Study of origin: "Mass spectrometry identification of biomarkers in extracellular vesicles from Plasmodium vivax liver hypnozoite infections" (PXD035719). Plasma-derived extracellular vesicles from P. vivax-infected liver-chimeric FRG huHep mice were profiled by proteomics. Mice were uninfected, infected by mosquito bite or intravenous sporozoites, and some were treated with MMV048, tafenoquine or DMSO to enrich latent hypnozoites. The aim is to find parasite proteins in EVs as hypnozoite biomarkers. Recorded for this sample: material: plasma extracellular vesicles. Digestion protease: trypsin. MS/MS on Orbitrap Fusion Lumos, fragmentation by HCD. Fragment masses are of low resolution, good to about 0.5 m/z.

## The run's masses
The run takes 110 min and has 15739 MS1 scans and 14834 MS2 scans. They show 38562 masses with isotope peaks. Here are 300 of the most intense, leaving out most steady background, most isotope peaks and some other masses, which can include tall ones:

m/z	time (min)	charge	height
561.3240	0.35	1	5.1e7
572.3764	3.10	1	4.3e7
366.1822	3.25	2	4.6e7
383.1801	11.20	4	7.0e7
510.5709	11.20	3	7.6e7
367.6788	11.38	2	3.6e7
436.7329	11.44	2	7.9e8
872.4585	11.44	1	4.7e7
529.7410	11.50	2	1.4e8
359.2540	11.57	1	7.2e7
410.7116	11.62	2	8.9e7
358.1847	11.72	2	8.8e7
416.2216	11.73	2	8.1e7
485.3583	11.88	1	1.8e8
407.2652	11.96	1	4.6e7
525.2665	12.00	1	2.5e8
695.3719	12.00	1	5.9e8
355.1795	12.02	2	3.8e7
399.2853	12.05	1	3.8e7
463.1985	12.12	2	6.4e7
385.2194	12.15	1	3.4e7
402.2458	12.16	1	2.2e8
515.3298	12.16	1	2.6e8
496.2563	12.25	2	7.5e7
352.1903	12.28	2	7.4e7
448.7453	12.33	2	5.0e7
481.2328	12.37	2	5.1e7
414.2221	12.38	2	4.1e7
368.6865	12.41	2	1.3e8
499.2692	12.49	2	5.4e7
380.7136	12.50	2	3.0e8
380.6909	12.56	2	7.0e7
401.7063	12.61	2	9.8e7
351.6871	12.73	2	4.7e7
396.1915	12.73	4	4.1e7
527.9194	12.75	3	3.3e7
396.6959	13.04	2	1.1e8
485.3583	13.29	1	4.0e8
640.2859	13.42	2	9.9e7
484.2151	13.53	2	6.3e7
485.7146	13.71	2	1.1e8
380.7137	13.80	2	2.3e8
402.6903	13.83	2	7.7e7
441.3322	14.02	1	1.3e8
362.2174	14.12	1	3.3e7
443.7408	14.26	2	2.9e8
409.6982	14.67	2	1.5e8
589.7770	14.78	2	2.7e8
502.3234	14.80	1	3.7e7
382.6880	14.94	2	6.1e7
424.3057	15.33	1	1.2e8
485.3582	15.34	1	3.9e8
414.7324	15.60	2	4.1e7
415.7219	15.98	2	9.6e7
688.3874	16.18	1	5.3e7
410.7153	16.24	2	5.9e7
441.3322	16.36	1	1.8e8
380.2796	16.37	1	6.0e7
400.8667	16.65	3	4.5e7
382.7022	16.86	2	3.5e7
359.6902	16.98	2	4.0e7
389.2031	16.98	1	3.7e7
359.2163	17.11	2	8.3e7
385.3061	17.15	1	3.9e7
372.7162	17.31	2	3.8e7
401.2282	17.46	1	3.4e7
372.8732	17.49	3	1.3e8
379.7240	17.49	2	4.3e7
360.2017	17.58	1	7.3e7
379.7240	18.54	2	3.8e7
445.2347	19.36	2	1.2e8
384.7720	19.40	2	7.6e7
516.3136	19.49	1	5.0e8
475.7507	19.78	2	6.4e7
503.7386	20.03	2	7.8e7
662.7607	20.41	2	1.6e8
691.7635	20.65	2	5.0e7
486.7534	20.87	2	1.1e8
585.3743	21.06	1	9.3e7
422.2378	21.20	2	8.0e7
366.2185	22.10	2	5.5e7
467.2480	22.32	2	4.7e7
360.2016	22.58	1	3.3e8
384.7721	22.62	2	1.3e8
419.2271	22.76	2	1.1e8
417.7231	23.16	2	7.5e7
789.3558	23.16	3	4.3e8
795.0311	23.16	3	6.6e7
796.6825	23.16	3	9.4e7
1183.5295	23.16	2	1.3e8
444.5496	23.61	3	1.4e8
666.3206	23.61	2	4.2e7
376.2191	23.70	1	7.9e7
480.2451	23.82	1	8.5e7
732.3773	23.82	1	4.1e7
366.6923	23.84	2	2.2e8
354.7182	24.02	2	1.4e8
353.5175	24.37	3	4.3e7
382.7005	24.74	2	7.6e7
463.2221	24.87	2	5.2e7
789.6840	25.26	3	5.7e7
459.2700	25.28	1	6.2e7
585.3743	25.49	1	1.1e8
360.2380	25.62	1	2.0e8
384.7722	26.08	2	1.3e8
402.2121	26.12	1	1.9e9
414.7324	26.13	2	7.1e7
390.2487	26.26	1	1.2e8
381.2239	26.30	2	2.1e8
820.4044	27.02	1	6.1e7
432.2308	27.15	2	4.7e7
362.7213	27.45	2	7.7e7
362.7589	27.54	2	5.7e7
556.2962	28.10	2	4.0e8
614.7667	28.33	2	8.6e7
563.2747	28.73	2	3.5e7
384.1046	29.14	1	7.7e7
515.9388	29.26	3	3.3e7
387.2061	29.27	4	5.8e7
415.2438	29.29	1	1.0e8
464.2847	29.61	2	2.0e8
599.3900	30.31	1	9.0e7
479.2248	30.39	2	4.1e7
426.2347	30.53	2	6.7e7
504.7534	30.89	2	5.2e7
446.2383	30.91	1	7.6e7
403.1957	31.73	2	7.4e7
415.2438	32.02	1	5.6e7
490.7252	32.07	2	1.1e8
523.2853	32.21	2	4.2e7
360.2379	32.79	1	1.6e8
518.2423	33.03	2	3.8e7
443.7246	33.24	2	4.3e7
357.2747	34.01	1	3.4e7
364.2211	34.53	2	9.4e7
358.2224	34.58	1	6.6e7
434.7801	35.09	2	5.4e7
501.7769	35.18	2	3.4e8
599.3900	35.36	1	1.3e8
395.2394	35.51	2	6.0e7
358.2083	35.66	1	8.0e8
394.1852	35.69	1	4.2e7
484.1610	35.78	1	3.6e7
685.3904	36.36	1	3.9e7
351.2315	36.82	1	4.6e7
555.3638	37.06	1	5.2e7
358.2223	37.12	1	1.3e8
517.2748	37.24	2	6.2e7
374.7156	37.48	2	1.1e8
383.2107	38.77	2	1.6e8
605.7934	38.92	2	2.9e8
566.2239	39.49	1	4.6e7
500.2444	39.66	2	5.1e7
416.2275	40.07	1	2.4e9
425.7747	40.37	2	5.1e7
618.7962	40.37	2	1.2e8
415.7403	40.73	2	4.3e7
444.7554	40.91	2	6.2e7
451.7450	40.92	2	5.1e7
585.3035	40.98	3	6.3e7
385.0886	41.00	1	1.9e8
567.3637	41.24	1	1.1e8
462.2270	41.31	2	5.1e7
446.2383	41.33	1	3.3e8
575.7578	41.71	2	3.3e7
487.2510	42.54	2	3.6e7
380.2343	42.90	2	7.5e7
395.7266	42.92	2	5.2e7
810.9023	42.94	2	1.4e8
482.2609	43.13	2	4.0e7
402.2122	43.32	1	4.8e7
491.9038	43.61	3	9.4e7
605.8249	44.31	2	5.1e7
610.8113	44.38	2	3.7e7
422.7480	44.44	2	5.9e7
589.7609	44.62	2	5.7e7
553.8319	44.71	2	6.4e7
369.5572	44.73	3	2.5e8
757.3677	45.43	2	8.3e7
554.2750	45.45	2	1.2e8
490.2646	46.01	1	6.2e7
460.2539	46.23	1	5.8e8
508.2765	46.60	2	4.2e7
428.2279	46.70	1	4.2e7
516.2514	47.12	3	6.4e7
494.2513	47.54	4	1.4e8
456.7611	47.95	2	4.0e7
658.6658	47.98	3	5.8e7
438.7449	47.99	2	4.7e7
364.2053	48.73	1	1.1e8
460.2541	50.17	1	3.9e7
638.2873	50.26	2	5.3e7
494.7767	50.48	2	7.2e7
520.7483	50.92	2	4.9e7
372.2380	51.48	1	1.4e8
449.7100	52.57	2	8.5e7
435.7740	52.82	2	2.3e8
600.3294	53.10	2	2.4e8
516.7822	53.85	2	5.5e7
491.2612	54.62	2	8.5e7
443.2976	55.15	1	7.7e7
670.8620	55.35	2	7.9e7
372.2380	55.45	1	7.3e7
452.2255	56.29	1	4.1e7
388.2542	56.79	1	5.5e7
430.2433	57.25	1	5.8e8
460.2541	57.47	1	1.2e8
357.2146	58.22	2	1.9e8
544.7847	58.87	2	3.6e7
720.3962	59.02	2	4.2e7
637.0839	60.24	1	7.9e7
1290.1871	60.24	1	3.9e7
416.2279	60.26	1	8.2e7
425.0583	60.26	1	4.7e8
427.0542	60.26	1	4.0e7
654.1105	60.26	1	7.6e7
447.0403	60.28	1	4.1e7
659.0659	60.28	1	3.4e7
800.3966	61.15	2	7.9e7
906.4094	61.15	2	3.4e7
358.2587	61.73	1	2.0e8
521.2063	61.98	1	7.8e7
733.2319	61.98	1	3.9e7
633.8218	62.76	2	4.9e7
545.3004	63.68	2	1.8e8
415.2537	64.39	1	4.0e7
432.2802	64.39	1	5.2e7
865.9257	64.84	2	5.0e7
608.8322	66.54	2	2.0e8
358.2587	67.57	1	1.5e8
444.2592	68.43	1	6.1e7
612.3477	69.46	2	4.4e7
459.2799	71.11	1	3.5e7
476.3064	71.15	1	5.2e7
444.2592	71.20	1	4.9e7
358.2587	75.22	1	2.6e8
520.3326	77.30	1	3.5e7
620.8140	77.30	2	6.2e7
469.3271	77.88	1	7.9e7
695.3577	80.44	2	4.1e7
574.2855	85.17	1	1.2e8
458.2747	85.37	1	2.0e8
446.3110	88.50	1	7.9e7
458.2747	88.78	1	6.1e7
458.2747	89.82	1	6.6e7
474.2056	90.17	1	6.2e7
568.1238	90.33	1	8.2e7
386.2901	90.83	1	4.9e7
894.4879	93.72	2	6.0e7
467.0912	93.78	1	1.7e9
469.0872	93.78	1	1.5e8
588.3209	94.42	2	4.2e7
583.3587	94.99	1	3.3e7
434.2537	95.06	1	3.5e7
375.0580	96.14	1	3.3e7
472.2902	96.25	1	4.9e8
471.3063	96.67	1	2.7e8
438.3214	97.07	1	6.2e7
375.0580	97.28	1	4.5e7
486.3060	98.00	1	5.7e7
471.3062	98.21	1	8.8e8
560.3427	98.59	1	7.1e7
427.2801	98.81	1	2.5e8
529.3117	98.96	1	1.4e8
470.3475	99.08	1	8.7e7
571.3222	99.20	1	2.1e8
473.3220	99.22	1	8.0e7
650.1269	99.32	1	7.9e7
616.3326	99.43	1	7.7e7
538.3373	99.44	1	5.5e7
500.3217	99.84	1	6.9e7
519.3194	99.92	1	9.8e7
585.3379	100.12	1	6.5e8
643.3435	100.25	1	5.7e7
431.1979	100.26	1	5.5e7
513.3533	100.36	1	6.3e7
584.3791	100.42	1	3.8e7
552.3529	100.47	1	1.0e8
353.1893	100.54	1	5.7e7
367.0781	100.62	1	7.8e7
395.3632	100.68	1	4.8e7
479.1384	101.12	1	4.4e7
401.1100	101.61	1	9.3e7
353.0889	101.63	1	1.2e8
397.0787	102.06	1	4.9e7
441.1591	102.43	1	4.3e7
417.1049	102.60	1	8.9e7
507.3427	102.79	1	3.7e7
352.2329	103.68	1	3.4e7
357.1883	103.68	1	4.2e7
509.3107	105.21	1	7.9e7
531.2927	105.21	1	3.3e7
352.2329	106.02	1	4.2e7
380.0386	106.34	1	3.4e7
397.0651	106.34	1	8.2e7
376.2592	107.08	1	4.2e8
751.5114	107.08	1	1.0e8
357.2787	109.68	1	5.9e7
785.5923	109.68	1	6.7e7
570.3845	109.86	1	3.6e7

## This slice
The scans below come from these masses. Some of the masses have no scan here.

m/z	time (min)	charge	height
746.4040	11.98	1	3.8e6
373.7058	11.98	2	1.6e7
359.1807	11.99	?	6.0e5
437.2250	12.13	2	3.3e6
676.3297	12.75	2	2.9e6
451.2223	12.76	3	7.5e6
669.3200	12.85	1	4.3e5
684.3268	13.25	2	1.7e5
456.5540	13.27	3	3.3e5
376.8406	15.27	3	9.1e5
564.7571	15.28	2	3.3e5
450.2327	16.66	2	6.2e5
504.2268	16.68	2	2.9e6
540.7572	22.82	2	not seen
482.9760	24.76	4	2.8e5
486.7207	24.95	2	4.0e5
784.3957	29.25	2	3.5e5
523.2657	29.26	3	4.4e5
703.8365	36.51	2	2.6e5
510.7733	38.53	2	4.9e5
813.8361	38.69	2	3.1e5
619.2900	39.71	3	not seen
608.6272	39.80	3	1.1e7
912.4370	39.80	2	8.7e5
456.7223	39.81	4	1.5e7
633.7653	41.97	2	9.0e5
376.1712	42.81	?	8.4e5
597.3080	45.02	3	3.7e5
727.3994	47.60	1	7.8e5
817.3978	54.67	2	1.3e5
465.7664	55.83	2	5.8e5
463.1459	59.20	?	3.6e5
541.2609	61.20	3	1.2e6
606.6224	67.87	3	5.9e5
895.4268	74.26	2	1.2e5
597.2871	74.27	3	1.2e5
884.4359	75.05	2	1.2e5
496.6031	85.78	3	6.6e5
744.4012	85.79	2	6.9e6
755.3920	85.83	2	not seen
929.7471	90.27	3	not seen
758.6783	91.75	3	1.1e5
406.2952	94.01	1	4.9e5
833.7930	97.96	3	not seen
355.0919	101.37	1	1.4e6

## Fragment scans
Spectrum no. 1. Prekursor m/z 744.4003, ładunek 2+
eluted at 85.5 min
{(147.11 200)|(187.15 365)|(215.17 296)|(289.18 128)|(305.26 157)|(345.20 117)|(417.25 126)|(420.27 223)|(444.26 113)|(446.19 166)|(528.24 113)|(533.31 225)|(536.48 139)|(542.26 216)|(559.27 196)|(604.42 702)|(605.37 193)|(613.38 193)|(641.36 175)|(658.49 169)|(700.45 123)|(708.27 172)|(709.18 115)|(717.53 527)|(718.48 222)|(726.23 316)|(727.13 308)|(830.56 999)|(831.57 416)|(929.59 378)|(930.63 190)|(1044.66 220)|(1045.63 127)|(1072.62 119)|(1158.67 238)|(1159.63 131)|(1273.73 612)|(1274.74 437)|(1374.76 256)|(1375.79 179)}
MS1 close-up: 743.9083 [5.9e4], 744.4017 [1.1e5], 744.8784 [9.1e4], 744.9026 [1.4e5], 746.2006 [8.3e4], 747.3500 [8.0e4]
Peak annotations: y1 +K (147.11), y3 +SA (305.26), y4 +D (420.27), y5 +I (533.31), y6 +A (604.42), y7 +I (717.53), y8 +L (830.56), y9 +V (929.59), y10 +D (1044.66), y11 +N (1158.67), y12 +D (1273.73), y13 +T (1374.76), b2 +IT (215.17), b4 +DN (444.26), b5 +D (559.27), b6 +V (658.49), y7-NH3 (700.45), b5-NH3 (542.26), b6-NH3 (641.36), a2 (187.15), y6 M+1 (605.37), y7 M+1 (718.48), y8 M+1 (831.57), y9 M+1 (930.63), y10 M+1 (1045.63), y11 M+1 (1159.63), y12 M+1 (1274.74), y13 M+1 (1375.79)
Sequence: ITDNDVLIAIDSAK (very strong, 99%)

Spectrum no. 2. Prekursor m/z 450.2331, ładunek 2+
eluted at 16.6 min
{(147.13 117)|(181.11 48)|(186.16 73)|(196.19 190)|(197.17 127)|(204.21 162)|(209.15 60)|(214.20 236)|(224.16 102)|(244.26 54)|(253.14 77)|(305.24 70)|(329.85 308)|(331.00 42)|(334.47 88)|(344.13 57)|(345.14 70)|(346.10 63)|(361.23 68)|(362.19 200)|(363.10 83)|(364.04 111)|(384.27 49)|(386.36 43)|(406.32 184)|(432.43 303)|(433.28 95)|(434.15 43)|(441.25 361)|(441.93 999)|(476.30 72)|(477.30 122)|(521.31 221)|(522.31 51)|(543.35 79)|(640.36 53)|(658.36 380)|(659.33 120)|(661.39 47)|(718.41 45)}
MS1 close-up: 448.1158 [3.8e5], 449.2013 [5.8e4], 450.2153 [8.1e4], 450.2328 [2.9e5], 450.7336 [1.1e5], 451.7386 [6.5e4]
Peak annotations: y1 +K (147.13), y2 +G (204.21), y3 +T (305.24), y4 +T (406.32), y5 +D (521.31), y6 +H (658.36), y6 2+ (329.85), y7 2+ +I (386.36), y2-H2O (186.16), y6-H2O (640.36), b2-H2O (224.16), b3-H2O (361.23), b3-NH3 (362.19), b4-H2O (476.30), b4-NH3 (477.30), a2 (214.20), precursor-H2O 2+ (441.25), y5 M+1 (522.31), y6 M+1 (659.33)
Sequence: QIHDTTGK (very strong, 99%)

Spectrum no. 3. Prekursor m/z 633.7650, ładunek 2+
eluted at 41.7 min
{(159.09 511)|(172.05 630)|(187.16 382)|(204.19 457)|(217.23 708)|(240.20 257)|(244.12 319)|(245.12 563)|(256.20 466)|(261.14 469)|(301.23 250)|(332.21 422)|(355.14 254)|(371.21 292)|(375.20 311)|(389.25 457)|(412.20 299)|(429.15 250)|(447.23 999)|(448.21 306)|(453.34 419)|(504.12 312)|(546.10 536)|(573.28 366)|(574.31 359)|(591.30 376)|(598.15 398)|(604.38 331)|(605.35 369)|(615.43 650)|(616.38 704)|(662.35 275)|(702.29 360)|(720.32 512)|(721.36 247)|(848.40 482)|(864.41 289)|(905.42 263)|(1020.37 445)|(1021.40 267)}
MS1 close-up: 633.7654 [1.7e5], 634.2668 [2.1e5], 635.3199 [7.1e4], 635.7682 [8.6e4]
Peak annotations: y2 +NA (204.19), y3 +G (261.14), y4 +Q (389.25), y6 +SE (605.35), y9 +SDG (864.41), b2 +SA (159.09), b3 +P (256.20), y4-H2O (371.21), y7 or b7 (662.35)
Sequence: SAPFSDGSEQGNA (very strong, 99%)

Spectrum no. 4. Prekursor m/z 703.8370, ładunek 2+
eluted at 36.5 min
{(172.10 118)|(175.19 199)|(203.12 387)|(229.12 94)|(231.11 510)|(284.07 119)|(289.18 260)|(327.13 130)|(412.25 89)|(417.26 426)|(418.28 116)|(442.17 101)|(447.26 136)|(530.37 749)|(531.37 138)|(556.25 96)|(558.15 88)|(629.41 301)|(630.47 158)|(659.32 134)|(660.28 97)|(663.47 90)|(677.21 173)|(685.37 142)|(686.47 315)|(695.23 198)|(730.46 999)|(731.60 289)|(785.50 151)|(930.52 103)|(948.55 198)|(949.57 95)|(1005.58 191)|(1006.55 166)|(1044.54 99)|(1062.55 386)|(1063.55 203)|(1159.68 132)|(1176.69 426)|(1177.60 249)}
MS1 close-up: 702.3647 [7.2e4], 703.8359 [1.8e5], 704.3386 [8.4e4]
Peak annotations: y1 +R (175.19), y2 +N (289.18), y3 +Q (417.26), y4 +I (530.37), y5 +V (629.41), y6 +T (730.46), y7 +W[+31.9898] (948.55), y8 +G (1005.58), y9 +G (1062.55), y10 +N (1176.69), b2 +TE (231.11), b6 (677.21), y7-H2O (930.52), y9-H2O (1044.54), y10-NH3 (1159.68), b3-H2O (327.13), b5-NH3 (442.17), b6-H2O (659.32), a2 (203.12), y3 M+1 (418.28), y4 M+1 (531.37), y5 M+1 (630.47), y6 M+1 (731.60), y7 M+1 (949.57), y9 M+1 (1063.55), y10 M+1 (1177.60)
Sequence: TENGGW[+31.9898]TVIQNR (strong, 90%)

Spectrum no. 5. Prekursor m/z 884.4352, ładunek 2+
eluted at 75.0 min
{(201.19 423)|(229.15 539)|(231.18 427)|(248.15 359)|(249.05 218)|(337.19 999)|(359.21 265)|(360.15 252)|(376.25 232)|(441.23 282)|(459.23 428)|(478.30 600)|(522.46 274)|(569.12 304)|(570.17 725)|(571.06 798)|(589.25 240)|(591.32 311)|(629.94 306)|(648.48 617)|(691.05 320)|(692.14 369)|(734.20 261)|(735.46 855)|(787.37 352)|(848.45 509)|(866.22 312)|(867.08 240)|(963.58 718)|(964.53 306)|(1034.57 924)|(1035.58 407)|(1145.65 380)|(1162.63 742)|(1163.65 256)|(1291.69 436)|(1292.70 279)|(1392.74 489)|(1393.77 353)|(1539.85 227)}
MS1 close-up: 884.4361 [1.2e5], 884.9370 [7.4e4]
Peak annotations: y2 +TK (248.15), y4 +TE (478.30), y5 +I (591.32), y6 +G (648.48), y7 +S (735.46), y8 +L (848.45), y9 +D (963.58), y10 +A (1034.57), y11 +Q (1162.63), y12 +E (1291.69), y13 +T (1392.74), y14 +F (1539.85), b2 +EV (229.15), b3 +F (376.25), b6 +TEQ (734.20), b4-H2O (459.23), b5-NH3 (589.25), b7-H2O (787.37), a2 (201.19), y3-H2O or b3-NH3 (359.21), y9 M+1 (964.53), y10 M+1 (1035.58), y11 M+1 (1163.65), y12 M+1 (1292.70), y13 M+1 (1393.77)
Sequence: EVFTEQADLSGITETK (very strong, 99%)

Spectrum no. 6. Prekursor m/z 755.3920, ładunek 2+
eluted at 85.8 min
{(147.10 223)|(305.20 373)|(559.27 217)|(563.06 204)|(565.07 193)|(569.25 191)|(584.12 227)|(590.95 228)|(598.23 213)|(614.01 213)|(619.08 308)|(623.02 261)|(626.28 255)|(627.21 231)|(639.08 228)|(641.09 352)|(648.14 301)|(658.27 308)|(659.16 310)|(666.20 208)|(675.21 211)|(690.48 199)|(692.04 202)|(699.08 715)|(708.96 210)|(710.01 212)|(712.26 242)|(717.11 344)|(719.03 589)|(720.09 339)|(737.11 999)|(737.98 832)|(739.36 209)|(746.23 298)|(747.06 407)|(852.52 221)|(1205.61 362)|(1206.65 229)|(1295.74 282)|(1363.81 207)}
Against scan 1, the neutral mass is about 21.98 Da heavier. Shared peaks include that scan's b5, b6, y1 and y3. Shifted by that mass: that scan's y6 to 626.28, y7 to 739.36, y8 to 852.52, y12 to 1295.74.
Peak annotations: y1 +K (147.10), y3 +SA (305.20), y6 +AID[+21.9819] (626.28), y7 +I (739.36), y8 +L (852.52), y11 2+ +NDV (590.95), y12 +D (1295.74), y12 2+ (648.14), y13 2+ +T (699.08), b5 (559.27), b6 +V (658.27), b11 (1205.61), b13 +SA (1363.81), precursor-H2O 2+ (746.23), b11 M+1 (1206.65)
Sequence: ITDNDVLIAIDSAK + a sodium ion in place of a proton (+21.982 Da) (site open) (strong, 90%)

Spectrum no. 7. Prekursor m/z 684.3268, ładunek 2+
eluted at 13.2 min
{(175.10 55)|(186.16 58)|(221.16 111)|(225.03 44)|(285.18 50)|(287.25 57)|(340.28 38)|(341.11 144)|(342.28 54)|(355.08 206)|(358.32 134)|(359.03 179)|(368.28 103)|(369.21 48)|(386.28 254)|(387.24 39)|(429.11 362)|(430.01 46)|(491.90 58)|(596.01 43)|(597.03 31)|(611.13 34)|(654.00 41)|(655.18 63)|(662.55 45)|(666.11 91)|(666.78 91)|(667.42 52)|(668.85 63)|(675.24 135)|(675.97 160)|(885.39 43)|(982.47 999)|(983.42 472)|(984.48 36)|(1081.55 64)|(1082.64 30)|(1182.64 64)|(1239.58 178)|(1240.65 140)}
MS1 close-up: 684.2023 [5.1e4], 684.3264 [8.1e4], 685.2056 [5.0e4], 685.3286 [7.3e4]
Peak annotations: y1 +R (175.10), y5 (655.18), y7 +TE (885.39), y8 +P (982.47), y8 2+ (491.90), y9 +V (1081.55), y10 +T (1182.64), y11 +G (1239.58), b2 +KG (186.16), b3 +T (287.25), b4 +V (386.28), b4-H2O (368.28), a4 (358.32), precursor-H2O 2+ (675.24), y8 M+1 (983.42), y9 M+1 (1082.64), y11 M+1 (1240.65)
Sequence: KGTVPTEM[+31.9898]STER (strong, 85%)

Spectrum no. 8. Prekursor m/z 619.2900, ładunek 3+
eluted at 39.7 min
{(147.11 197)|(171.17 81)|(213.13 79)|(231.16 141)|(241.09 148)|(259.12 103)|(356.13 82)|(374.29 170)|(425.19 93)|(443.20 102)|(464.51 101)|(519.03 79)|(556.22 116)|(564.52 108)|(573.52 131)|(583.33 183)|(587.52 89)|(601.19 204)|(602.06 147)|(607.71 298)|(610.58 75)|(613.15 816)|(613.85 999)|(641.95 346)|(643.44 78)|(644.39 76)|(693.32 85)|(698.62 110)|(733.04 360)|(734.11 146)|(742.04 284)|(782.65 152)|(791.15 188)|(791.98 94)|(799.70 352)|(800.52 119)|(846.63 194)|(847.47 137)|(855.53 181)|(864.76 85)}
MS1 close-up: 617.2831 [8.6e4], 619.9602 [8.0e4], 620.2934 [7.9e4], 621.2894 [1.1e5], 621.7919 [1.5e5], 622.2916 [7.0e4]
Peak annotations: y1 +K (147.11), y6 (643.44), y8 2+ +QR (464.51), y9 2+ +W[+31.9898] (573.52), y10 2+ +H (641.95), y11 2+ +L (698.62), b2 +EE (259.12), b9 2+ (607.71), b2-H2O (241.09), b4-H2O (443.20), b5-H2O (556.22), b6-H2O (693.32), b14-H2O 2+ (846.63), a2 or b4 2+ (231.16), y3 or b3 (374.29), b12-H2O 2+ or y12-H2O 2+ (733.04), b12 2+ or y12 2+ (742.04), y13 2+ or y7 (799.70)
Sequence: EEDSLHW[+31.9898]QRPGDVQK (moderate, 75%)

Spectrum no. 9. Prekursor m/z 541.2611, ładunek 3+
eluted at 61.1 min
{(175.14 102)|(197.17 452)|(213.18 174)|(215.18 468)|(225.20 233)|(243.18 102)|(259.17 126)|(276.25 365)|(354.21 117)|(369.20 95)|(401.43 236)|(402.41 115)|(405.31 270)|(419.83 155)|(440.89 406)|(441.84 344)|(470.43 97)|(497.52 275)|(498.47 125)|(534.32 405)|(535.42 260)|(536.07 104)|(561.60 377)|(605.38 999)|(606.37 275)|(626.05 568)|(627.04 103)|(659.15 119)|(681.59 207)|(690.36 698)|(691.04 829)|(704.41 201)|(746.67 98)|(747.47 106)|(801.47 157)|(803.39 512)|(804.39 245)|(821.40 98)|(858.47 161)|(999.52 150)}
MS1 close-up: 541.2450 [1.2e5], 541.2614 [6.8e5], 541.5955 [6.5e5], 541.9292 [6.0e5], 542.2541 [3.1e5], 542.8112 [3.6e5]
Peak annotations: nothing assigned
Sequence: no peptide assigned

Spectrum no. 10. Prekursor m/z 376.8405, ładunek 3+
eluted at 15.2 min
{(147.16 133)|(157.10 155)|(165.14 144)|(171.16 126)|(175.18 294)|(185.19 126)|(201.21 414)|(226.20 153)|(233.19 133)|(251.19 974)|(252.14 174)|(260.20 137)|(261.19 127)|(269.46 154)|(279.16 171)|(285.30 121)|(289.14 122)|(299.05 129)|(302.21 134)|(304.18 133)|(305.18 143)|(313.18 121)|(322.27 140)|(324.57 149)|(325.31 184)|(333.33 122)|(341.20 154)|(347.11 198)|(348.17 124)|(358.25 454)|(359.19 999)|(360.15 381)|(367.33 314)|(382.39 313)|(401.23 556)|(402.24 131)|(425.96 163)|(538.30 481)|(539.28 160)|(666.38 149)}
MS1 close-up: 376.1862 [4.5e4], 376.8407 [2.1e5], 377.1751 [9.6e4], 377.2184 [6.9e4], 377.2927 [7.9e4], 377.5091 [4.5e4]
Peak annotations: y1 +R (175.18), y2 +E (304.18), y3 +P (401.23), y3 2+ (201.21), y4 +H (538.30), y5 +Q (666.38), y6 2+ +P (382.39), y7 2+ +S (425.96), b2 +DY (279.16), y1-H2O (157.10), a2 (251.19), y3 M+1 (402.24), y4 M+1 (539.28)
Sequence: DYSPQHPER (very strong, 99%)

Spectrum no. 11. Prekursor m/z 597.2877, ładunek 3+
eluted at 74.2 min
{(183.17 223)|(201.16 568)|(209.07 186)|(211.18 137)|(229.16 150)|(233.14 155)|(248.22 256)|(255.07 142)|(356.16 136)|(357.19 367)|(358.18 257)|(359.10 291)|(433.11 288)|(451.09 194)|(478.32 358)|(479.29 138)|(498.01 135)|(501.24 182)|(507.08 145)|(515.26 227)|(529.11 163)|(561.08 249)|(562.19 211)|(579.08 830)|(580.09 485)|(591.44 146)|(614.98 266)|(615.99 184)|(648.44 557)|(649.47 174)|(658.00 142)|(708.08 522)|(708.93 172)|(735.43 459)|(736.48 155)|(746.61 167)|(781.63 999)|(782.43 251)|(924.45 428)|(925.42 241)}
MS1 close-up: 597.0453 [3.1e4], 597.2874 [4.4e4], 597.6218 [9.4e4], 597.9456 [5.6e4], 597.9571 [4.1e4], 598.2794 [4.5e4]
Against scan 5, this peptide measures about 21.99 Da heavier. The peaks in common include scan 5's b2, y2, y4, y6 and y7.
Peak annotations: y2 +TK (248.22), y4 +TE (478.32), y6 +GI (648.44), y7 +S (735.43), y10 2+ +AD[+21.9819]L (529.11), y13 2+ +TEQ (708.08), y14 2+ +F (781.63), b2 +EV (229.16), b2-H2O (211.18), a2 (201.16), y4 M+1 (479.29), y6 M+1 (649.47), y7 M+1 (736.48)
Sequence: EVFTEQADLSGITETK with a sodium ion in place of a proton (+21.982 Da) (unlocalised) (strong, 90%)

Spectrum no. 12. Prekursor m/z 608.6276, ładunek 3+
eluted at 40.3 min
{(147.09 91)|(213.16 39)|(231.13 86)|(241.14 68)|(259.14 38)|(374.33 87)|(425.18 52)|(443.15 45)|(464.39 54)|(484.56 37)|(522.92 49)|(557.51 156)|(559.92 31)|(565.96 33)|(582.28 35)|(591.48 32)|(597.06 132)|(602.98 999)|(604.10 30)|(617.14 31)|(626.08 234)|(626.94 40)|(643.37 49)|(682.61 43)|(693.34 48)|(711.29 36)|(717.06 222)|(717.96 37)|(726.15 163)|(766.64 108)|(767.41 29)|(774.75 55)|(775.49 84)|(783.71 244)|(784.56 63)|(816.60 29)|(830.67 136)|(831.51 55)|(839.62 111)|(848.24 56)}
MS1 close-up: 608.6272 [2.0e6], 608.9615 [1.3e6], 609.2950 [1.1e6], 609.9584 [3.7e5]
Peak annotations: y1 +K (147.09), y3 +VQ (374.33), y6 +PGD (643.37), y8 2+ +QR (464.39), y9 2+ +W (557.51), y10 2+ +H (626.08), y11 2+ +L (682.61), y13 2+ +DS (783.71), y14 2+ +E (848.24), b2 +EE (259.14), b6 (711.29), b9 2+ +WQR (591.48), b13 2+ (775.49), b14 2+ +Q (839.62), b2-H2O (241.14), b4-H2O (443.15), b6-H2O (693.34), b13-H2O 2+ (766.64), b14-H2O 2+ (830.67), a2 or b4 2+ (231.13), b12-H2O 2+ or y12-H2O 2+ (717.06), y12 2+ or b12 2+ (726.15), precursor-H2O 3+ (602.98)
Sequence: EEDSLHWQRPGDVQK (very strong, 99%)

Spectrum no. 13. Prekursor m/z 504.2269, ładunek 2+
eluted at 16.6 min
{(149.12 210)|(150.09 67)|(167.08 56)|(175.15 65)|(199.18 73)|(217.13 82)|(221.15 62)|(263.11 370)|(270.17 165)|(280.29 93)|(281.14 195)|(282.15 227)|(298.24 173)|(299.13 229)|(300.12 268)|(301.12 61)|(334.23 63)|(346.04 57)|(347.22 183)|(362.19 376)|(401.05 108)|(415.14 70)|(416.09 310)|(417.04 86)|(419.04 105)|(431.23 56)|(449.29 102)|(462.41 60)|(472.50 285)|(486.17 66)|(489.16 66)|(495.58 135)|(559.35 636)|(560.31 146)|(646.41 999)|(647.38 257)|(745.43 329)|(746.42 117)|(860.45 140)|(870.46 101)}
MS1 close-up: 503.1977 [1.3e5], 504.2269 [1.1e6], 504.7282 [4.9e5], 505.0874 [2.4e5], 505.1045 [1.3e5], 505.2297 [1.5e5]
Peak annotations: y1 +R (175.15), y3 +AT (347.22), y4 +D (462.41), y5 +P (559.35), y5 2+ (280.29), y6 +S (646.41), y7 +V (745.43), y8 +D (860.45), b2 +M[+15.9949]D (263.11), b3 +V (362.19), b4 +S (449.29), b4-H2O (431.23), a3 (334.23), precursor-H2O 2+ (495.58), y5 M+1 (560.31), y6 M+1 (647.38), y7 M+1 (746.42)
Sequence: M[+15.9949]DVSPDATR (very strong, 99%)

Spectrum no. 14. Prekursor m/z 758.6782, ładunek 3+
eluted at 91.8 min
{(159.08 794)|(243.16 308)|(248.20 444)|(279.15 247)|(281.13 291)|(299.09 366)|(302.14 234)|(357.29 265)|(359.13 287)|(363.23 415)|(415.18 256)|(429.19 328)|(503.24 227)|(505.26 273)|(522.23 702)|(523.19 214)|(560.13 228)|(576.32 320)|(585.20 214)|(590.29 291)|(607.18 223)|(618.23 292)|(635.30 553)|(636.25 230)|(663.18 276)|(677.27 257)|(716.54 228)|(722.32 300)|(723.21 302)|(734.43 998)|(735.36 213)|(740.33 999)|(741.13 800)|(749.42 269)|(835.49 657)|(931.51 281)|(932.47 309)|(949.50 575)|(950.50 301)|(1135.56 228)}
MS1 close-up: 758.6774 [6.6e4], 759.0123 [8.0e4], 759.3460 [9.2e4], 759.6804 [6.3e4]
Peak annotations: y2 +TK (248.20), y3 +D (363.23), y5 +NV (576.32), y6 +T (677.27), y7 +G (734.43), y8 +T (835.49), y9 +N (949.50), y10 +W (1135.56), b2 +YD (279.15), b4 +NE (522.23), b5 +I (635.30), b10 2+ (663.18), y9-H2O (931.51), b4-NH3 (505.26), b5-NH3 (618.23), Imm-W (159.08), b4 M+1 (523.19), b5 M+1 (636.25), y7 M+1 (735.36), y9 M+1 (950.50)
Sequence: YDNEIIEFDWNTGTNVDTK (very strong, 99%)

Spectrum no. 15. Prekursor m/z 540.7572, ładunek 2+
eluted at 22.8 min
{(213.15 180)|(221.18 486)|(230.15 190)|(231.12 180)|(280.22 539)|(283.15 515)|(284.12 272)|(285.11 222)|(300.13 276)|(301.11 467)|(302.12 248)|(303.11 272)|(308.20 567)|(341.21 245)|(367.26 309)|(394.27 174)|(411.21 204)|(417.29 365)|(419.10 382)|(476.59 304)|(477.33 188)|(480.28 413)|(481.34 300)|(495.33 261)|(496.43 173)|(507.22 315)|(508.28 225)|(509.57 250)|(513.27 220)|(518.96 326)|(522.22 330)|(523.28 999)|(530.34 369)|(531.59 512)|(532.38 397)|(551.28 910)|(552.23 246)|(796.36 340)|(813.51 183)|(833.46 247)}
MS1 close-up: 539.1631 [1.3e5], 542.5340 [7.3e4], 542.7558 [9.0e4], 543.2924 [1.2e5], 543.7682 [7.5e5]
Peak annotations: y5 (530.34), b2 +DN (230.15), b3 +H (367.26), b4 +L (480.28), b5 +A (551.28), b8 +PGQ (833.46), y5-NH3 (513.27), b2-NH3 (213.15), precursor-H2O 2+ (531.59), b5 M+1 (552.23)
Sequence: DNHLAPGQQT (very strong, 99%)

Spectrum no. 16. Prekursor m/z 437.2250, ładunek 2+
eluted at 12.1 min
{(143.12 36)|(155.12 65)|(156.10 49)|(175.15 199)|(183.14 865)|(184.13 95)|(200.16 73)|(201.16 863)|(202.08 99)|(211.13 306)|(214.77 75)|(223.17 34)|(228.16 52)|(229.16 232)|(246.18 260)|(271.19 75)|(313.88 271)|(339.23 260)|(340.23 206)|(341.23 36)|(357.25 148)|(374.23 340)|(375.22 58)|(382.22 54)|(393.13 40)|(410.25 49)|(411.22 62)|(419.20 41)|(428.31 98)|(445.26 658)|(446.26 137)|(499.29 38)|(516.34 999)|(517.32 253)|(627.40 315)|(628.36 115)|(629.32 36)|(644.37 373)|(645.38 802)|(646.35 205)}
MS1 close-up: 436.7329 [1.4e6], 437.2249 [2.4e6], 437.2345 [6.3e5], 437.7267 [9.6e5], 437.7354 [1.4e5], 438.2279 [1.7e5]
Peak annotations: y1 +R (175.15), y2 +A (246.18), y3 +Q (374.23), y4 +A (445.26), y4 2+ (223.17), y5 +A (516.34), y6 +Q[+0.9840] (645.38), b2 +EV (229.16), y2-H2O (228.16), y3-NH3 (357.25), y5-NH3 (499.29), b2-H2O (211.13), b4-H2O (411.22), a2 (201.16), y3 M+1 (375.22), y4 M+1 (446.26), y5 M+1 (517.32), y6 M+1 (646.35)
Sequence: EVQ[+0.9840]AAQAR (weak, 60%) / EVQAAQ[+0.9840]AR (very weak, 35%)
Localization is not certain.

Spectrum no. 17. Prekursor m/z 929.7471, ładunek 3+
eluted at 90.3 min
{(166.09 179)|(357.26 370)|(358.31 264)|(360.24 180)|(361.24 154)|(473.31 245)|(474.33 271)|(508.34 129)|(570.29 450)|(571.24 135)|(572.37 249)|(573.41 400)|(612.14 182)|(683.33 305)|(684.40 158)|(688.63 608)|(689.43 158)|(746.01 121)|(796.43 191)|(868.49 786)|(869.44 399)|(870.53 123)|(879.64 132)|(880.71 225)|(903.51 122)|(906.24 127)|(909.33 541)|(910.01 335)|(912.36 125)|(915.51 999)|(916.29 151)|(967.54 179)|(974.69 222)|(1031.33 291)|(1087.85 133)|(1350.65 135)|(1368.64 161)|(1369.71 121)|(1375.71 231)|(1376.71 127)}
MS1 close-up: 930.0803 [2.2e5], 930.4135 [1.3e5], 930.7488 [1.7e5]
Peak annotations: nothing assigned
Sequence: none found

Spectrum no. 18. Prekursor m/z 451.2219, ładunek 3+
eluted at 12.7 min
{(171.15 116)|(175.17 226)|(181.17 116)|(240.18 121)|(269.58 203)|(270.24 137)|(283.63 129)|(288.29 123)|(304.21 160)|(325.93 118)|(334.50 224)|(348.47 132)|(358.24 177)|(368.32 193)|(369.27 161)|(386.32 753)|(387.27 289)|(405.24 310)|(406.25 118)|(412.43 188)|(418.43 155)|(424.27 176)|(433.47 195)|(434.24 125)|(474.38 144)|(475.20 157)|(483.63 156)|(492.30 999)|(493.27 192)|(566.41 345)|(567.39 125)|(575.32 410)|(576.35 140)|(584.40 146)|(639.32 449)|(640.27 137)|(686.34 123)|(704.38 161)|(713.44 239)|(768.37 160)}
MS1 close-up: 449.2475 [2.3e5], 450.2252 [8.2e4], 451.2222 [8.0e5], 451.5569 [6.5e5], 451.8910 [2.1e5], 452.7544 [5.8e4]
Against scan 7, this peptide measures about 16.00 Da lighter. Shared peaks include that scan's b4 and y1. Shifted by that mass: scan 7's y5 to 639.32.
Peak annotations: y1 +R (175.17), y2 +E (304.21), y3 +T (405.24), y4 +S (492.30), y5 +M[+15.9949] (639.32), y6 +E (768.37), b4 (386.32), b6 +PT (584.40), b7 +E (713.44), b9 2+ +M[+15.9949]S (474.38), b4-H2O (368.32), b6-H2O (566.41), y3 M+1 (406.25), y4 M+1 (493.27), b6-H2O M+1 (567.39), y5 M+1 (640.27)
Sequence: KGTVPTEM[+15.9949]STER (very strong, 99%)

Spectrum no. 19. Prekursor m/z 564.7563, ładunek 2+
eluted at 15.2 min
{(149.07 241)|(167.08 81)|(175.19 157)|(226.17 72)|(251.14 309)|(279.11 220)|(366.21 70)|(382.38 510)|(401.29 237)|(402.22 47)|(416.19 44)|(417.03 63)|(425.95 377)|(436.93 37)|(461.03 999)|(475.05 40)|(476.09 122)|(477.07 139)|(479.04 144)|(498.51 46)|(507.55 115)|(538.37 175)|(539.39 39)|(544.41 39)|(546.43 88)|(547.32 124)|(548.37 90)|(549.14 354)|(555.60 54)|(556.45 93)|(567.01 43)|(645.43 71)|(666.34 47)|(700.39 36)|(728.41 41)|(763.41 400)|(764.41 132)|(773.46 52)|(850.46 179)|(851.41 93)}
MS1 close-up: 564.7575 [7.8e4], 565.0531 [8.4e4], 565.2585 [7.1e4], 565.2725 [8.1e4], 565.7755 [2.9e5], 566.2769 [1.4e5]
Same neutral mass as scan 10, in a different charge state and at about the same time. The peaks in common include that scan's b2, y1, y3, y4, y5, y6 2+ and y7 2+.
Peak annotations: y1 +R (175.19), y3 +PE (401.29), y4 +H (538.37), y5 +Q (666.34), y6 +P (763.41), y6 2+ (382.38), y7 +S (850.46), y7 2+ (425.95), y8 2+ +Y (507.55), b2 +DY (279.11), b3 +S (366.21), b6 +PQH (728.41), a2 (251.14), a6 (700.39), y3 M+1 (402.22), y4 M+1 (539.39), y6 M+1 (764.41), y7 M+1 (851.41)
Sequence: DYSPQHPER (very strong, 99%)

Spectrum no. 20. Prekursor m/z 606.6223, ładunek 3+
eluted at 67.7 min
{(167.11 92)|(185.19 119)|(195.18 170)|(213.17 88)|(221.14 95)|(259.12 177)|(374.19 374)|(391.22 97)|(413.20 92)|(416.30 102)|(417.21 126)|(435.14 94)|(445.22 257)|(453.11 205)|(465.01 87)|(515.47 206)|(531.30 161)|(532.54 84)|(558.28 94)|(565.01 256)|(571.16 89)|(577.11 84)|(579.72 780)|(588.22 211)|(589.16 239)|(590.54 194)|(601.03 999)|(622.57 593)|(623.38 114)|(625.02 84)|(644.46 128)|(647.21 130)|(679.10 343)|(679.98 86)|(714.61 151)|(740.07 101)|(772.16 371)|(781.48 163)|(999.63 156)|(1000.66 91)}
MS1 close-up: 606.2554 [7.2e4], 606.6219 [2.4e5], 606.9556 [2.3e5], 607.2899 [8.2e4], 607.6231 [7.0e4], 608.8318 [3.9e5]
Peak annotations: y3 +QLR (416.30), y4 +D (531.30), y6 +HL (781.48), y7 2+ +M[+15.9949] (465.01), y8 2+ +T (515.47), y9 2+ +V (565.01), y10 2+ +D (622.57), y11 2+ +I (679.10), y11 3+ (453.11), y12 2+ +A (714.61), y13 2+ +D (772.16), b3 +QM[+15.9949]D (391.22), b10 2+ (588.22), b2-NH3 (259.12), b3-NH3 (374.19), b4-NH3 (445.22), b5-NH3 or y14-H2O 3+ (558.28), y5 or b11 2+ (644.46), precursor-H2O 3+ (601.03)
Sequence: QM[+15.9949]DAIDVTM[+15.9949]HLDQLR (very strong, 99%)

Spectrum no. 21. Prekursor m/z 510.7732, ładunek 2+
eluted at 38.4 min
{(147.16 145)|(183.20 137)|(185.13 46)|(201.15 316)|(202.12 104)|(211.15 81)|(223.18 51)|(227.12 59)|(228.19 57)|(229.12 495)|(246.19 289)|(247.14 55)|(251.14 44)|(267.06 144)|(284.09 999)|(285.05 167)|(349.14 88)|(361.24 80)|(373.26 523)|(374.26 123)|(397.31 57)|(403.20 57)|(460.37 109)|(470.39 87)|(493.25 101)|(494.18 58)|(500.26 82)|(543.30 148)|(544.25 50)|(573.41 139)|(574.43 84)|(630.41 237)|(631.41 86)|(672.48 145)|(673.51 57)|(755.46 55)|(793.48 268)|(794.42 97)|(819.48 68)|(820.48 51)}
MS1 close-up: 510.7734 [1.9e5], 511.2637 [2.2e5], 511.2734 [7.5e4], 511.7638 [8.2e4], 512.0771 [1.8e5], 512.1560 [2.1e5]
Peak annotations: y1 +K (147.16), y2 +V (246.19), y3 +D (361.24), y4 +V (460.37), y5 +I (573.41), y6 +V (672.48), y7 +M[+15.9949] (819.48), b2 +SN (202.12), b3 +M[+15.9949] (349.14), y2-NH3 (229.12), b2-NH3 (185.13), b5-H2O (543.30), y6 M+1 (673.51)
Sequence: SNM[+15.9949]VIVDVK (very strong, 99%)

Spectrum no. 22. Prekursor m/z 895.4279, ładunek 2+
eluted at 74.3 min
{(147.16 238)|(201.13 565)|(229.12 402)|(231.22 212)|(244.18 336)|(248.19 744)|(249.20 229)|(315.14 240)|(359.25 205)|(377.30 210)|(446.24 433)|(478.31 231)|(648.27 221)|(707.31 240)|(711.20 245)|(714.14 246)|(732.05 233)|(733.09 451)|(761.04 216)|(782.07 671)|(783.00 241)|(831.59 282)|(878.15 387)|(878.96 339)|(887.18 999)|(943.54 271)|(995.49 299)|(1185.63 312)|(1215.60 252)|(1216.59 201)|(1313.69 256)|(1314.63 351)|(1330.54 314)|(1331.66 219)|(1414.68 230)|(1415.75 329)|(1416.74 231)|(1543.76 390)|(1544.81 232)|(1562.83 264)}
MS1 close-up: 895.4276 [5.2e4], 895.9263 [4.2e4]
Same neutral mass as scan 11, at another charge and at about the same time. Shared peaks include that scan's b2, y2, y4 and y6.
Peak annotations: y1 +K (147.16), y2 +T (248.19), y3 +E (377.30), y4 +T (478.31), y6 +GI (648.27), y12 (1313.69), y13 +T (1414.68), b2 +EV (229.12), y2-NH3 (231.22), a2 (201.13)
Sequence: EVFTEQADLSGITETK with a sodium ion in place of a proton (+21.982 Da); the site is not settled (strong, 90%)

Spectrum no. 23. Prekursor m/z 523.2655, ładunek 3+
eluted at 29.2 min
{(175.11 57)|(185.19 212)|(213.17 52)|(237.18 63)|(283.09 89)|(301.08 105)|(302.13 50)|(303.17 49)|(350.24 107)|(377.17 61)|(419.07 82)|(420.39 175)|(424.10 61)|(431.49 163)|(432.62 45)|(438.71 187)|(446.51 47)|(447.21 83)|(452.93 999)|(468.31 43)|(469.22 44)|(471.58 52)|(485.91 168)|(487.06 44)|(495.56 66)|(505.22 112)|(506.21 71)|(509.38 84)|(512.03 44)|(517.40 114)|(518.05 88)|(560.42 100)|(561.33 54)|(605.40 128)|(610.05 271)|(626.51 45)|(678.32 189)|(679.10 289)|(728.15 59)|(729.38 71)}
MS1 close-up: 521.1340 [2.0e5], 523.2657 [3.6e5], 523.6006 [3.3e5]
Peak annotations: y1 +R (175.11), y5 (605.40), y7 2+ +PH (420.39), y10 2+ +VEE[+21.9819] (610.05), y11 2+ +H (678.32), y11 3+ (452.93), y12 2+ +V (728.15), y12 3+ (485.91), b2 +LV (213.17), b3 +H (350.24), b6 +VEE[+21.9819] (729.38), a2 (185.19), y9 2+ or b5-H2O (560.42), precursor-H2O 3+ (517.40)
Sequence: LVHVEEPHTETVR, carrying a sodium ion in place of a proton (+21.982 Da) at an undetermined site (strong, 90%)

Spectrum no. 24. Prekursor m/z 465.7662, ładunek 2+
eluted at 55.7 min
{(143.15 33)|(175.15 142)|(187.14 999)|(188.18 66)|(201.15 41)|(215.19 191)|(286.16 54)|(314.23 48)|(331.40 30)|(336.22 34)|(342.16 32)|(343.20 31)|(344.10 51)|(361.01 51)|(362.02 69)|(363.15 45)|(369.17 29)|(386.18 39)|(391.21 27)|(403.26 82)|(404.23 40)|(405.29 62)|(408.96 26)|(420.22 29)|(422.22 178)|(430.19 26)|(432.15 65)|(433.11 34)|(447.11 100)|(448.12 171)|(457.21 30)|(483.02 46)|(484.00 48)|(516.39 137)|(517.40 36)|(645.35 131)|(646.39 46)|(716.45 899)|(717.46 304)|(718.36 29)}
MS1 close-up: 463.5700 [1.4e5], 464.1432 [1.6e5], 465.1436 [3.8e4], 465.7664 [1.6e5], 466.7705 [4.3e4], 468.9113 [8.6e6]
Peak annotations: y1 +R (175.15), y3 +ID (403.26), y4 +I (516.39), y5 +E (645.35), y6 +A (716.45), b2 +TI (215.19), b3 +A (286.16), y3-NH3 (386.18), a2 (187.14), y4 M+1 (517.40), y5 M+1 (646.39), y6 M+1 (717.46)
Sequence: TIAEIIDR (very strong, 98%)

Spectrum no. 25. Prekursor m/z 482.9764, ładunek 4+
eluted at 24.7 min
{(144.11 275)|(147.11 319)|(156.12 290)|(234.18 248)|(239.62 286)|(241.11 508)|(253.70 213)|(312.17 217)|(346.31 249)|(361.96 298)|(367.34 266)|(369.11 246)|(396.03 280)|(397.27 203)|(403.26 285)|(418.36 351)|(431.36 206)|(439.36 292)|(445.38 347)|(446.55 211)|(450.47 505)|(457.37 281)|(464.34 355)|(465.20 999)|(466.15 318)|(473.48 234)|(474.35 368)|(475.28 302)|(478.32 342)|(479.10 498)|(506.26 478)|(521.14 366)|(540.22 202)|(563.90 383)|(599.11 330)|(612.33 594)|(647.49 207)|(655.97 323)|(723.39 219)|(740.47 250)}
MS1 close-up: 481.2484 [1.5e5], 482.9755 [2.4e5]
Peak annotations: y1 +K (147.11), y2 +S (234.18), y6 (612.33), y7 +Q (740.47), y8 2+ +H (439.36), y11 2+ +GVY (599.11), y12 2+ +N (655.97), y15 3+ +GHL (540.22), y16 3+ +A (563.90), b2 +CH (241.11), b3 +A (312.17), b4 +G (369.11), b5 +H (506.26), b5 2+ (253.70), b7 2+ +LN (367.34), b8 2+ +G (396.03), b9 2+ +V (445.38), y7-NH3 (723.39), y9 2+ or y14 3+ (521.14)
Sequence: CHAGHLNGVYHQGGTYSK (strong, 90%)

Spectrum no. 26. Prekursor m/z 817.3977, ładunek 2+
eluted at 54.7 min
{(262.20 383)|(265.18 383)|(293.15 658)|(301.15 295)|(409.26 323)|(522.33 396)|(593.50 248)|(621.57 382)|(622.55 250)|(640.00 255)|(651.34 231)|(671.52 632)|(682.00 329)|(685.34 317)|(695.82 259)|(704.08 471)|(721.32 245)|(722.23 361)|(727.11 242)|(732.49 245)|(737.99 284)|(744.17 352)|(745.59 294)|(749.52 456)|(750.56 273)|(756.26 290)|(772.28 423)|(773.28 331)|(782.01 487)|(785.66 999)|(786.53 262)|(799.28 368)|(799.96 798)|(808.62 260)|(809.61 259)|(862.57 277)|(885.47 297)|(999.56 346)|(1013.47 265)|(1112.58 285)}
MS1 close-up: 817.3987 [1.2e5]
Peak annotations: y2 +DK (262.20), y3 +M[+15.9949] (409.26), y4 +L (522.33), y6 +QV (749.52), y7 +I (862.57), y8 +H (999.56), y11 2+ +VDQ (671.52), b2 +YE (293.15), b6 (772.28), b7 +I (885.47), b8 +Q (1013.47), b9 +V (1112.58), y6-NH3 (732.49), y12-H2O 2+ (727.11), a2 (265.18), y5 or y10 2+ (621.57), precursor-H2O 2+ (808.62), y6 M+1 (750.56)
Sequence: YEVDQHIQVLM[+15.9949]DK (very strong, 99%)

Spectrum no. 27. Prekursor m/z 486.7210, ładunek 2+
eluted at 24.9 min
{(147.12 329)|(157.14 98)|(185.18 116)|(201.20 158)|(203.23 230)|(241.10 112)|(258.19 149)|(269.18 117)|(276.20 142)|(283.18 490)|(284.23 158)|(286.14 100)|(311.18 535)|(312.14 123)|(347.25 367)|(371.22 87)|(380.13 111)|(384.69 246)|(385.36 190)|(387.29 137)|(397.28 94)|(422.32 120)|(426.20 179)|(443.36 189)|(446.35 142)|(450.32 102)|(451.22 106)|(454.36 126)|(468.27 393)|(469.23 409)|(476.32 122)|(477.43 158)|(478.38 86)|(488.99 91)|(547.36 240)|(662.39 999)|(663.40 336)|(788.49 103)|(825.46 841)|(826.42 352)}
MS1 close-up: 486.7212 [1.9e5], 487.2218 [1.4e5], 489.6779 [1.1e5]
Peak annotations: y1 +K (147.12), y2 +E (276.20), y3 +A (347.25), y4 +V (446.35), y5 +T (547.36), y6 +D (662.39), y7 +M[+31.9898] (825.46), b2 +FM[+31.9898] (311.18), b3 +D (426.20), y2-H2O (258.19), a2 (283.18), y6 M+1 (663.40)
Sequence: FM[+31.9898]DTVAEK (strong, 85%)

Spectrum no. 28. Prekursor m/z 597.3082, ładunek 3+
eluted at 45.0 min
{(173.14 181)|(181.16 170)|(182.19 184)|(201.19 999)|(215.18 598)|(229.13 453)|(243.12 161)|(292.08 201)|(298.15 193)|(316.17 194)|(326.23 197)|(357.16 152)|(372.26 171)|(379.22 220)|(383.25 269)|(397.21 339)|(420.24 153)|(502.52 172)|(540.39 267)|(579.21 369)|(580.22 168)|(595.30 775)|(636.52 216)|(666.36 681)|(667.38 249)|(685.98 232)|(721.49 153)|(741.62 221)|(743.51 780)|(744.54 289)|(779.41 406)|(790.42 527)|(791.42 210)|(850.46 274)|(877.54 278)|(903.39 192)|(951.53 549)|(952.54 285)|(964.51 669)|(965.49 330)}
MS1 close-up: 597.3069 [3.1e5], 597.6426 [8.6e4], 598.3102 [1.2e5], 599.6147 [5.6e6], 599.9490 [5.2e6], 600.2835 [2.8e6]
Peak annotations: y6 (743.51), y6 2+ (372.26), y11 2+ (636.52), y12 2+ +V (685.98), b2 +M[+31.9898]Q (292.08), b3 +Q (420.24)
Sequence: M[+31.9898]QQVEASLQPETLRK (weak, 40%)

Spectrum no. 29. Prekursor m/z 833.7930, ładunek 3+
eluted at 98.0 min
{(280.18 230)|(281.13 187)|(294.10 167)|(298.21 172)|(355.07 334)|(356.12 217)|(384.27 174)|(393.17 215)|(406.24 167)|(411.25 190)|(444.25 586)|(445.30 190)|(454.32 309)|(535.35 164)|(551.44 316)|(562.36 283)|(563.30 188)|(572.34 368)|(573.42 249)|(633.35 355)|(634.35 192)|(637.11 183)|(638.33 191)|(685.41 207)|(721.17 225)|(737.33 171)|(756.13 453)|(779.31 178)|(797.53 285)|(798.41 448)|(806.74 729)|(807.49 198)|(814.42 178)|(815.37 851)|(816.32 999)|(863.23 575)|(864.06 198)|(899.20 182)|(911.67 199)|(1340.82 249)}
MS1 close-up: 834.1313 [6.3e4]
Peak annotations: y4 (444.25), y5 +K (572.34), y6 +L (685.41), y7 +L (798.41), y8 +L (911.67), y13 2+ (721.17), y15 2+ +TA (806.74), y16 2+ +L (863.23), y17 2+ +A (899.20), b13 2+ (637.11), b6-H2O (535.35), y4 M+1 (445.30)
Sequence: AAPLSLC[+45.9877]ALTAVDQ[+0.9840]SVLLLKPEAK picked at isotope +1 (strong, 90%)

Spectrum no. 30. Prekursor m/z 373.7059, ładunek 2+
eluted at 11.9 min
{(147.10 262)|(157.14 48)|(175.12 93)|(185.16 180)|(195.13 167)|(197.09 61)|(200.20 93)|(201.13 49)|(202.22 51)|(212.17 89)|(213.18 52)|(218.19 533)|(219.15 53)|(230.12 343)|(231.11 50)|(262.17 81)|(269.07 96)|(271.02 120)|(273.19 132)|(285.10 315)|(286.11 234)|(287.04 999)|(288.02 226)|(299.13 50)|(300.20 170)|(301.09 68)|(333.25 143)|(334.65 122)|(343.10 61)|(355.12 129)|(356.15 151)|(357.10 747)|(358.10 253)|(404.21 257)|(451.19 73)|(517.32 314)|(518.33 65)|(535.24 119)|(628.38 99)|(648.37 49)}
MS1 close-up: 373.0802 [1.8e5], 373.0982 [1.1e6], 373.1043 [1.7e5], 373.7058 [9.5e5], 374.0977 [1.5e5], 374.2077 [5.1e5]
Peak annotations: y1 +K (147.10), y2 +A (218.19), y3 +D (333.25), y4 +A (404.21), y5 +I (517.32), b2 +TQ (230.12), b3 +I (343.10), y2-H2O (200.20), y6-NH3 (628.38), b2-H2O (212.17), a2 (202.22), y5 M+1 (518.33)
Sequence: TQIADAK (very strong, 98%)

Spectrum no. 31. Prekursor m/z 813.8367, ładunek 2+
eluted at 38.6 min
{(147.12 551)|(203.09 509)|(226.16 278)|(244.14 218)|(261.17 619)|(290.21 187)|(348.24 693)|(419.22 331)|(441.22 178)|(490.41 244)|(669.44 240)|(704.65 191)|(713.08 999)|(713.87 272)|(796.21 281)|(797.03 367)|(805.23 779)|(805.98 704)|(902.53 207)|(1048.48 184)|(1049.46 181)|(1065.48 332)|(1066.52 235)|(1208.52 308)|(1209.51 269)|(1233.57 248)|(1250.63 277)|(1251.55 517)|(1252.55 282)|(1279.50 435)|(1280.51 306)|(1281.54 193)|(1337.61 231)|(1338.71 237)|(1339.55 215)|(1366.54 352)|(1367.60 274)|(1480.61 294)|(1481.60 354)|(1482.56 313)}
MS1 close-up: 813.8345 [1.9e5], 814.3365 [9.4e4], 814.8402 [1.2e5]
Peak annotations: y1 +K (147.12), y2 +N (261.17), y3 +S (348.24), y4 +A (419.22), y5 +A (490.41), y8 +E[+21.9819]NF (902.53), y9 +Y (1065.48), y11 +GQ (1250.63), y12 +S (1337.61), y12 2+ (669.44), y13 2+ +S (713.08), b2 +SD (203.09), b3 +S (290.21), b11 (1208.52), b12 +A (1279.50), b13 +S (1366.54), b14 +N (1480.61), y2-NH3 (244.14), y9-NH3 (1048.48), y11-NH3 (1233.57), precursor-H2O 2+ (805.23), y9 M+1 (1066.52), b11 M+1 (1209.51), b12 M+1 (1280.51), y12 M+1 (1338.71), b13 M+1 (1367.60)
Sequence: SDSSGQYENFAASNK with a sodium ion in place of a proton (+21.982 Da); the site is not settled (strong, 90%)

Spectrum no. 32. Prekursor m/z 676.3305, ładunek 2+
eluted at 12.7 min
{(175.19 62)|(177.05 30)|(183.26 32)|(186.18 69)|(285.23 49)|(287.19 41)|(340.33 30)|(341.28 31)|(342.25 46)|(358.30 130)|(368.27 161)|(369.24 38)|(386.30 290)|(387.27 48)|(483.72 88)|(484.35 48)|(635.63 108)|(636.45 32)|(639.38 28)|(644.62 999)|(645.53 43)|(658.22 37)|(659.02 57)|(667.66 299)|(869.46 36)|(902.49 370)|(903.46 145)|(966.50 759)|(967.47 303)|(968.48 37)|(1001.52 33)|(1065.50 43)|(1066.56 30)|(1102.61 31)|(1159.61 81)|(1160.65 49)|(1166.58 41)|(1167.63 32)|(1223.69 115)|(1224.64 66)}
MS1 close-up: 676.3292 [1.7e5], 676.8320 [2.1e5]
The same neutral mass as scan 18, in a different charge state and at about the same time. Recurring here: scan 18's b4, y1 and y5.
Peak annotations: y1 +R (175.19), y5 (639.38), y7 +TE (869.46), y8 +P (966.50), y8 2+ (483.72), y9 +V (1065.50), y10 +T (1166.58), y11 +G (1223.69), b2 +KG (186.18), b4 +TV (386.30), b4-H2O (368.27), b11-H2O (1159.61), a4 (358.30), precursor-H2O 2+ (667.66), y8 M+1 (967.47), y9 M+1 (1066.56), y10 M+1 (1167.63), y11 M+1 (1224.64)
Sequence: KGTVPTEM[+15.9949]STER (very strong, 99%)

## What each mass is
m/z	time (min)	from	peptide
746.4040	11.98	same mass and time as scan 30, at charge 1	TQIADAK
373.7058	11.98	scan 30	TQIADAK
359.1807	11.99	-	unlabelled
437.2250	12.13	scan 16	EVQ[+0.9840]AAQAR (site uncertain)
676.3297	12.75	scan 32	KGTVPTEM[+15.9949]STER
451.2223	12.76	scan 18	KGTVPTEM[+15.9949]STER
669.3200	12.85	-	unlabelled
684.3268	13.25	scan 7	KGTVPTEM[+31.9898]STER
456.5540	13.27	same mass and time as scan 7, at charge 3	KGTVPTEM[+31.9898]STER
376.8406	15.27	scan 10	DYSPQHPER
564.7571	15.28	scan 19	DYSPQHPER
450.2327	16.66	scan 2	QIHDTTGK
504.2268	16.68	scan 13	M[+15.9949]DVSPDATR
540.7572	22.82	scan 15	DNHLAPGQQT
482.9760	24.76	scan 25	CHAGHLNGVYHQGGTYSK
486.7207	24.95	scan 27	FM[+31.9898]DTVAEK
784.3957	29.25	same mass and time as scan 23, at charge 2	LVHVEEPHTETVR with a sodium ion in place of a proton (+21.982 Da); the site is not settled
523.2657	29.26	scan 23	LVHVEEPHTETVR with a sodium ion in place of a proton (+21.982 Da) (unlocalised)
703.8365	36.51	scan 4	TENGGW[+31.9898]TVIQNR
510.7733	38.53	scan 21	SNM[+15.9949]VIVDVK
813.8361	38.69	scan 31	SDSSGQYENFAASNK plus a sodium ion in place of a proton (+21.982 Da), site not determined
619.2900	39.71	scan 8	EEDSLHW[+31.9898]QRPGDVQK (uncertain)
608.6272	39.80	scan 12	EEDSLHWQRPGDVQK
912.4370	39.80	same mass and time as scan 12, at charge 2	EEDSLHWQRPGDVQK
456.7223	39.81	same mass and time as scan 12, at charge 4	EEDSLHWQRPGDVQK
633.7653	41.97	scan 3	SAPFSDGSEQGNA
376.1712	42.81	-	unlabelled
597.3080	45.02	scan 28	M[+31.9898]QQVEASLQPETLRK (only a guess)
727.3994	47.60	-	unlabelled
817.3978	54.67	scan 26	YEVDQHIQVLM[+15.9949]DK
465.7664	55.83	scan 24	TIAEIIDR
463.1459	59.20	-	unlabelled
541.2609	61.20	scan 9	unlabelled
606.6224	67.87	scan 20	QM[+15.9949]DAIDVTM[+15.9949]HLDQLR
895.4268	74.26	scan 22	EVFTEQADLSGITETK with a sodium ion in place of a proton (+21.982 Da) (unlocalised)
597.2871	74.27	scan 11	EVFTEQADLSGITETK and a sodium ion in place of a proton (+21.982 Da), position not fixed by the fragments
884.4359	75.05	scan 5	EVFTEQADLSGITETK
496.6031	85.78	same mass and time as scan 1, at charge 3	ITDNDVLIAIDSAK
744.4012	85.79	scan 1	ITDNDVLIAIDSAK
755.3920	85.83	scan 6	ITDNDVLIAIDSAK with a sodium ion in place of a proton (+21.982 Da); the site is not settled
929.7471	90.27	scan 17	unlabelled
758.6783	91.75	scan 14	YDNEIIEFDWNTGTNVDTK
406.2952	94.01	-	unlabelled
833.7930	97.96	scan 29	AAPLSLC[+45.9877]ALTAVDQ[+0.9840]SVLLLKPEAK picked at isotope +1
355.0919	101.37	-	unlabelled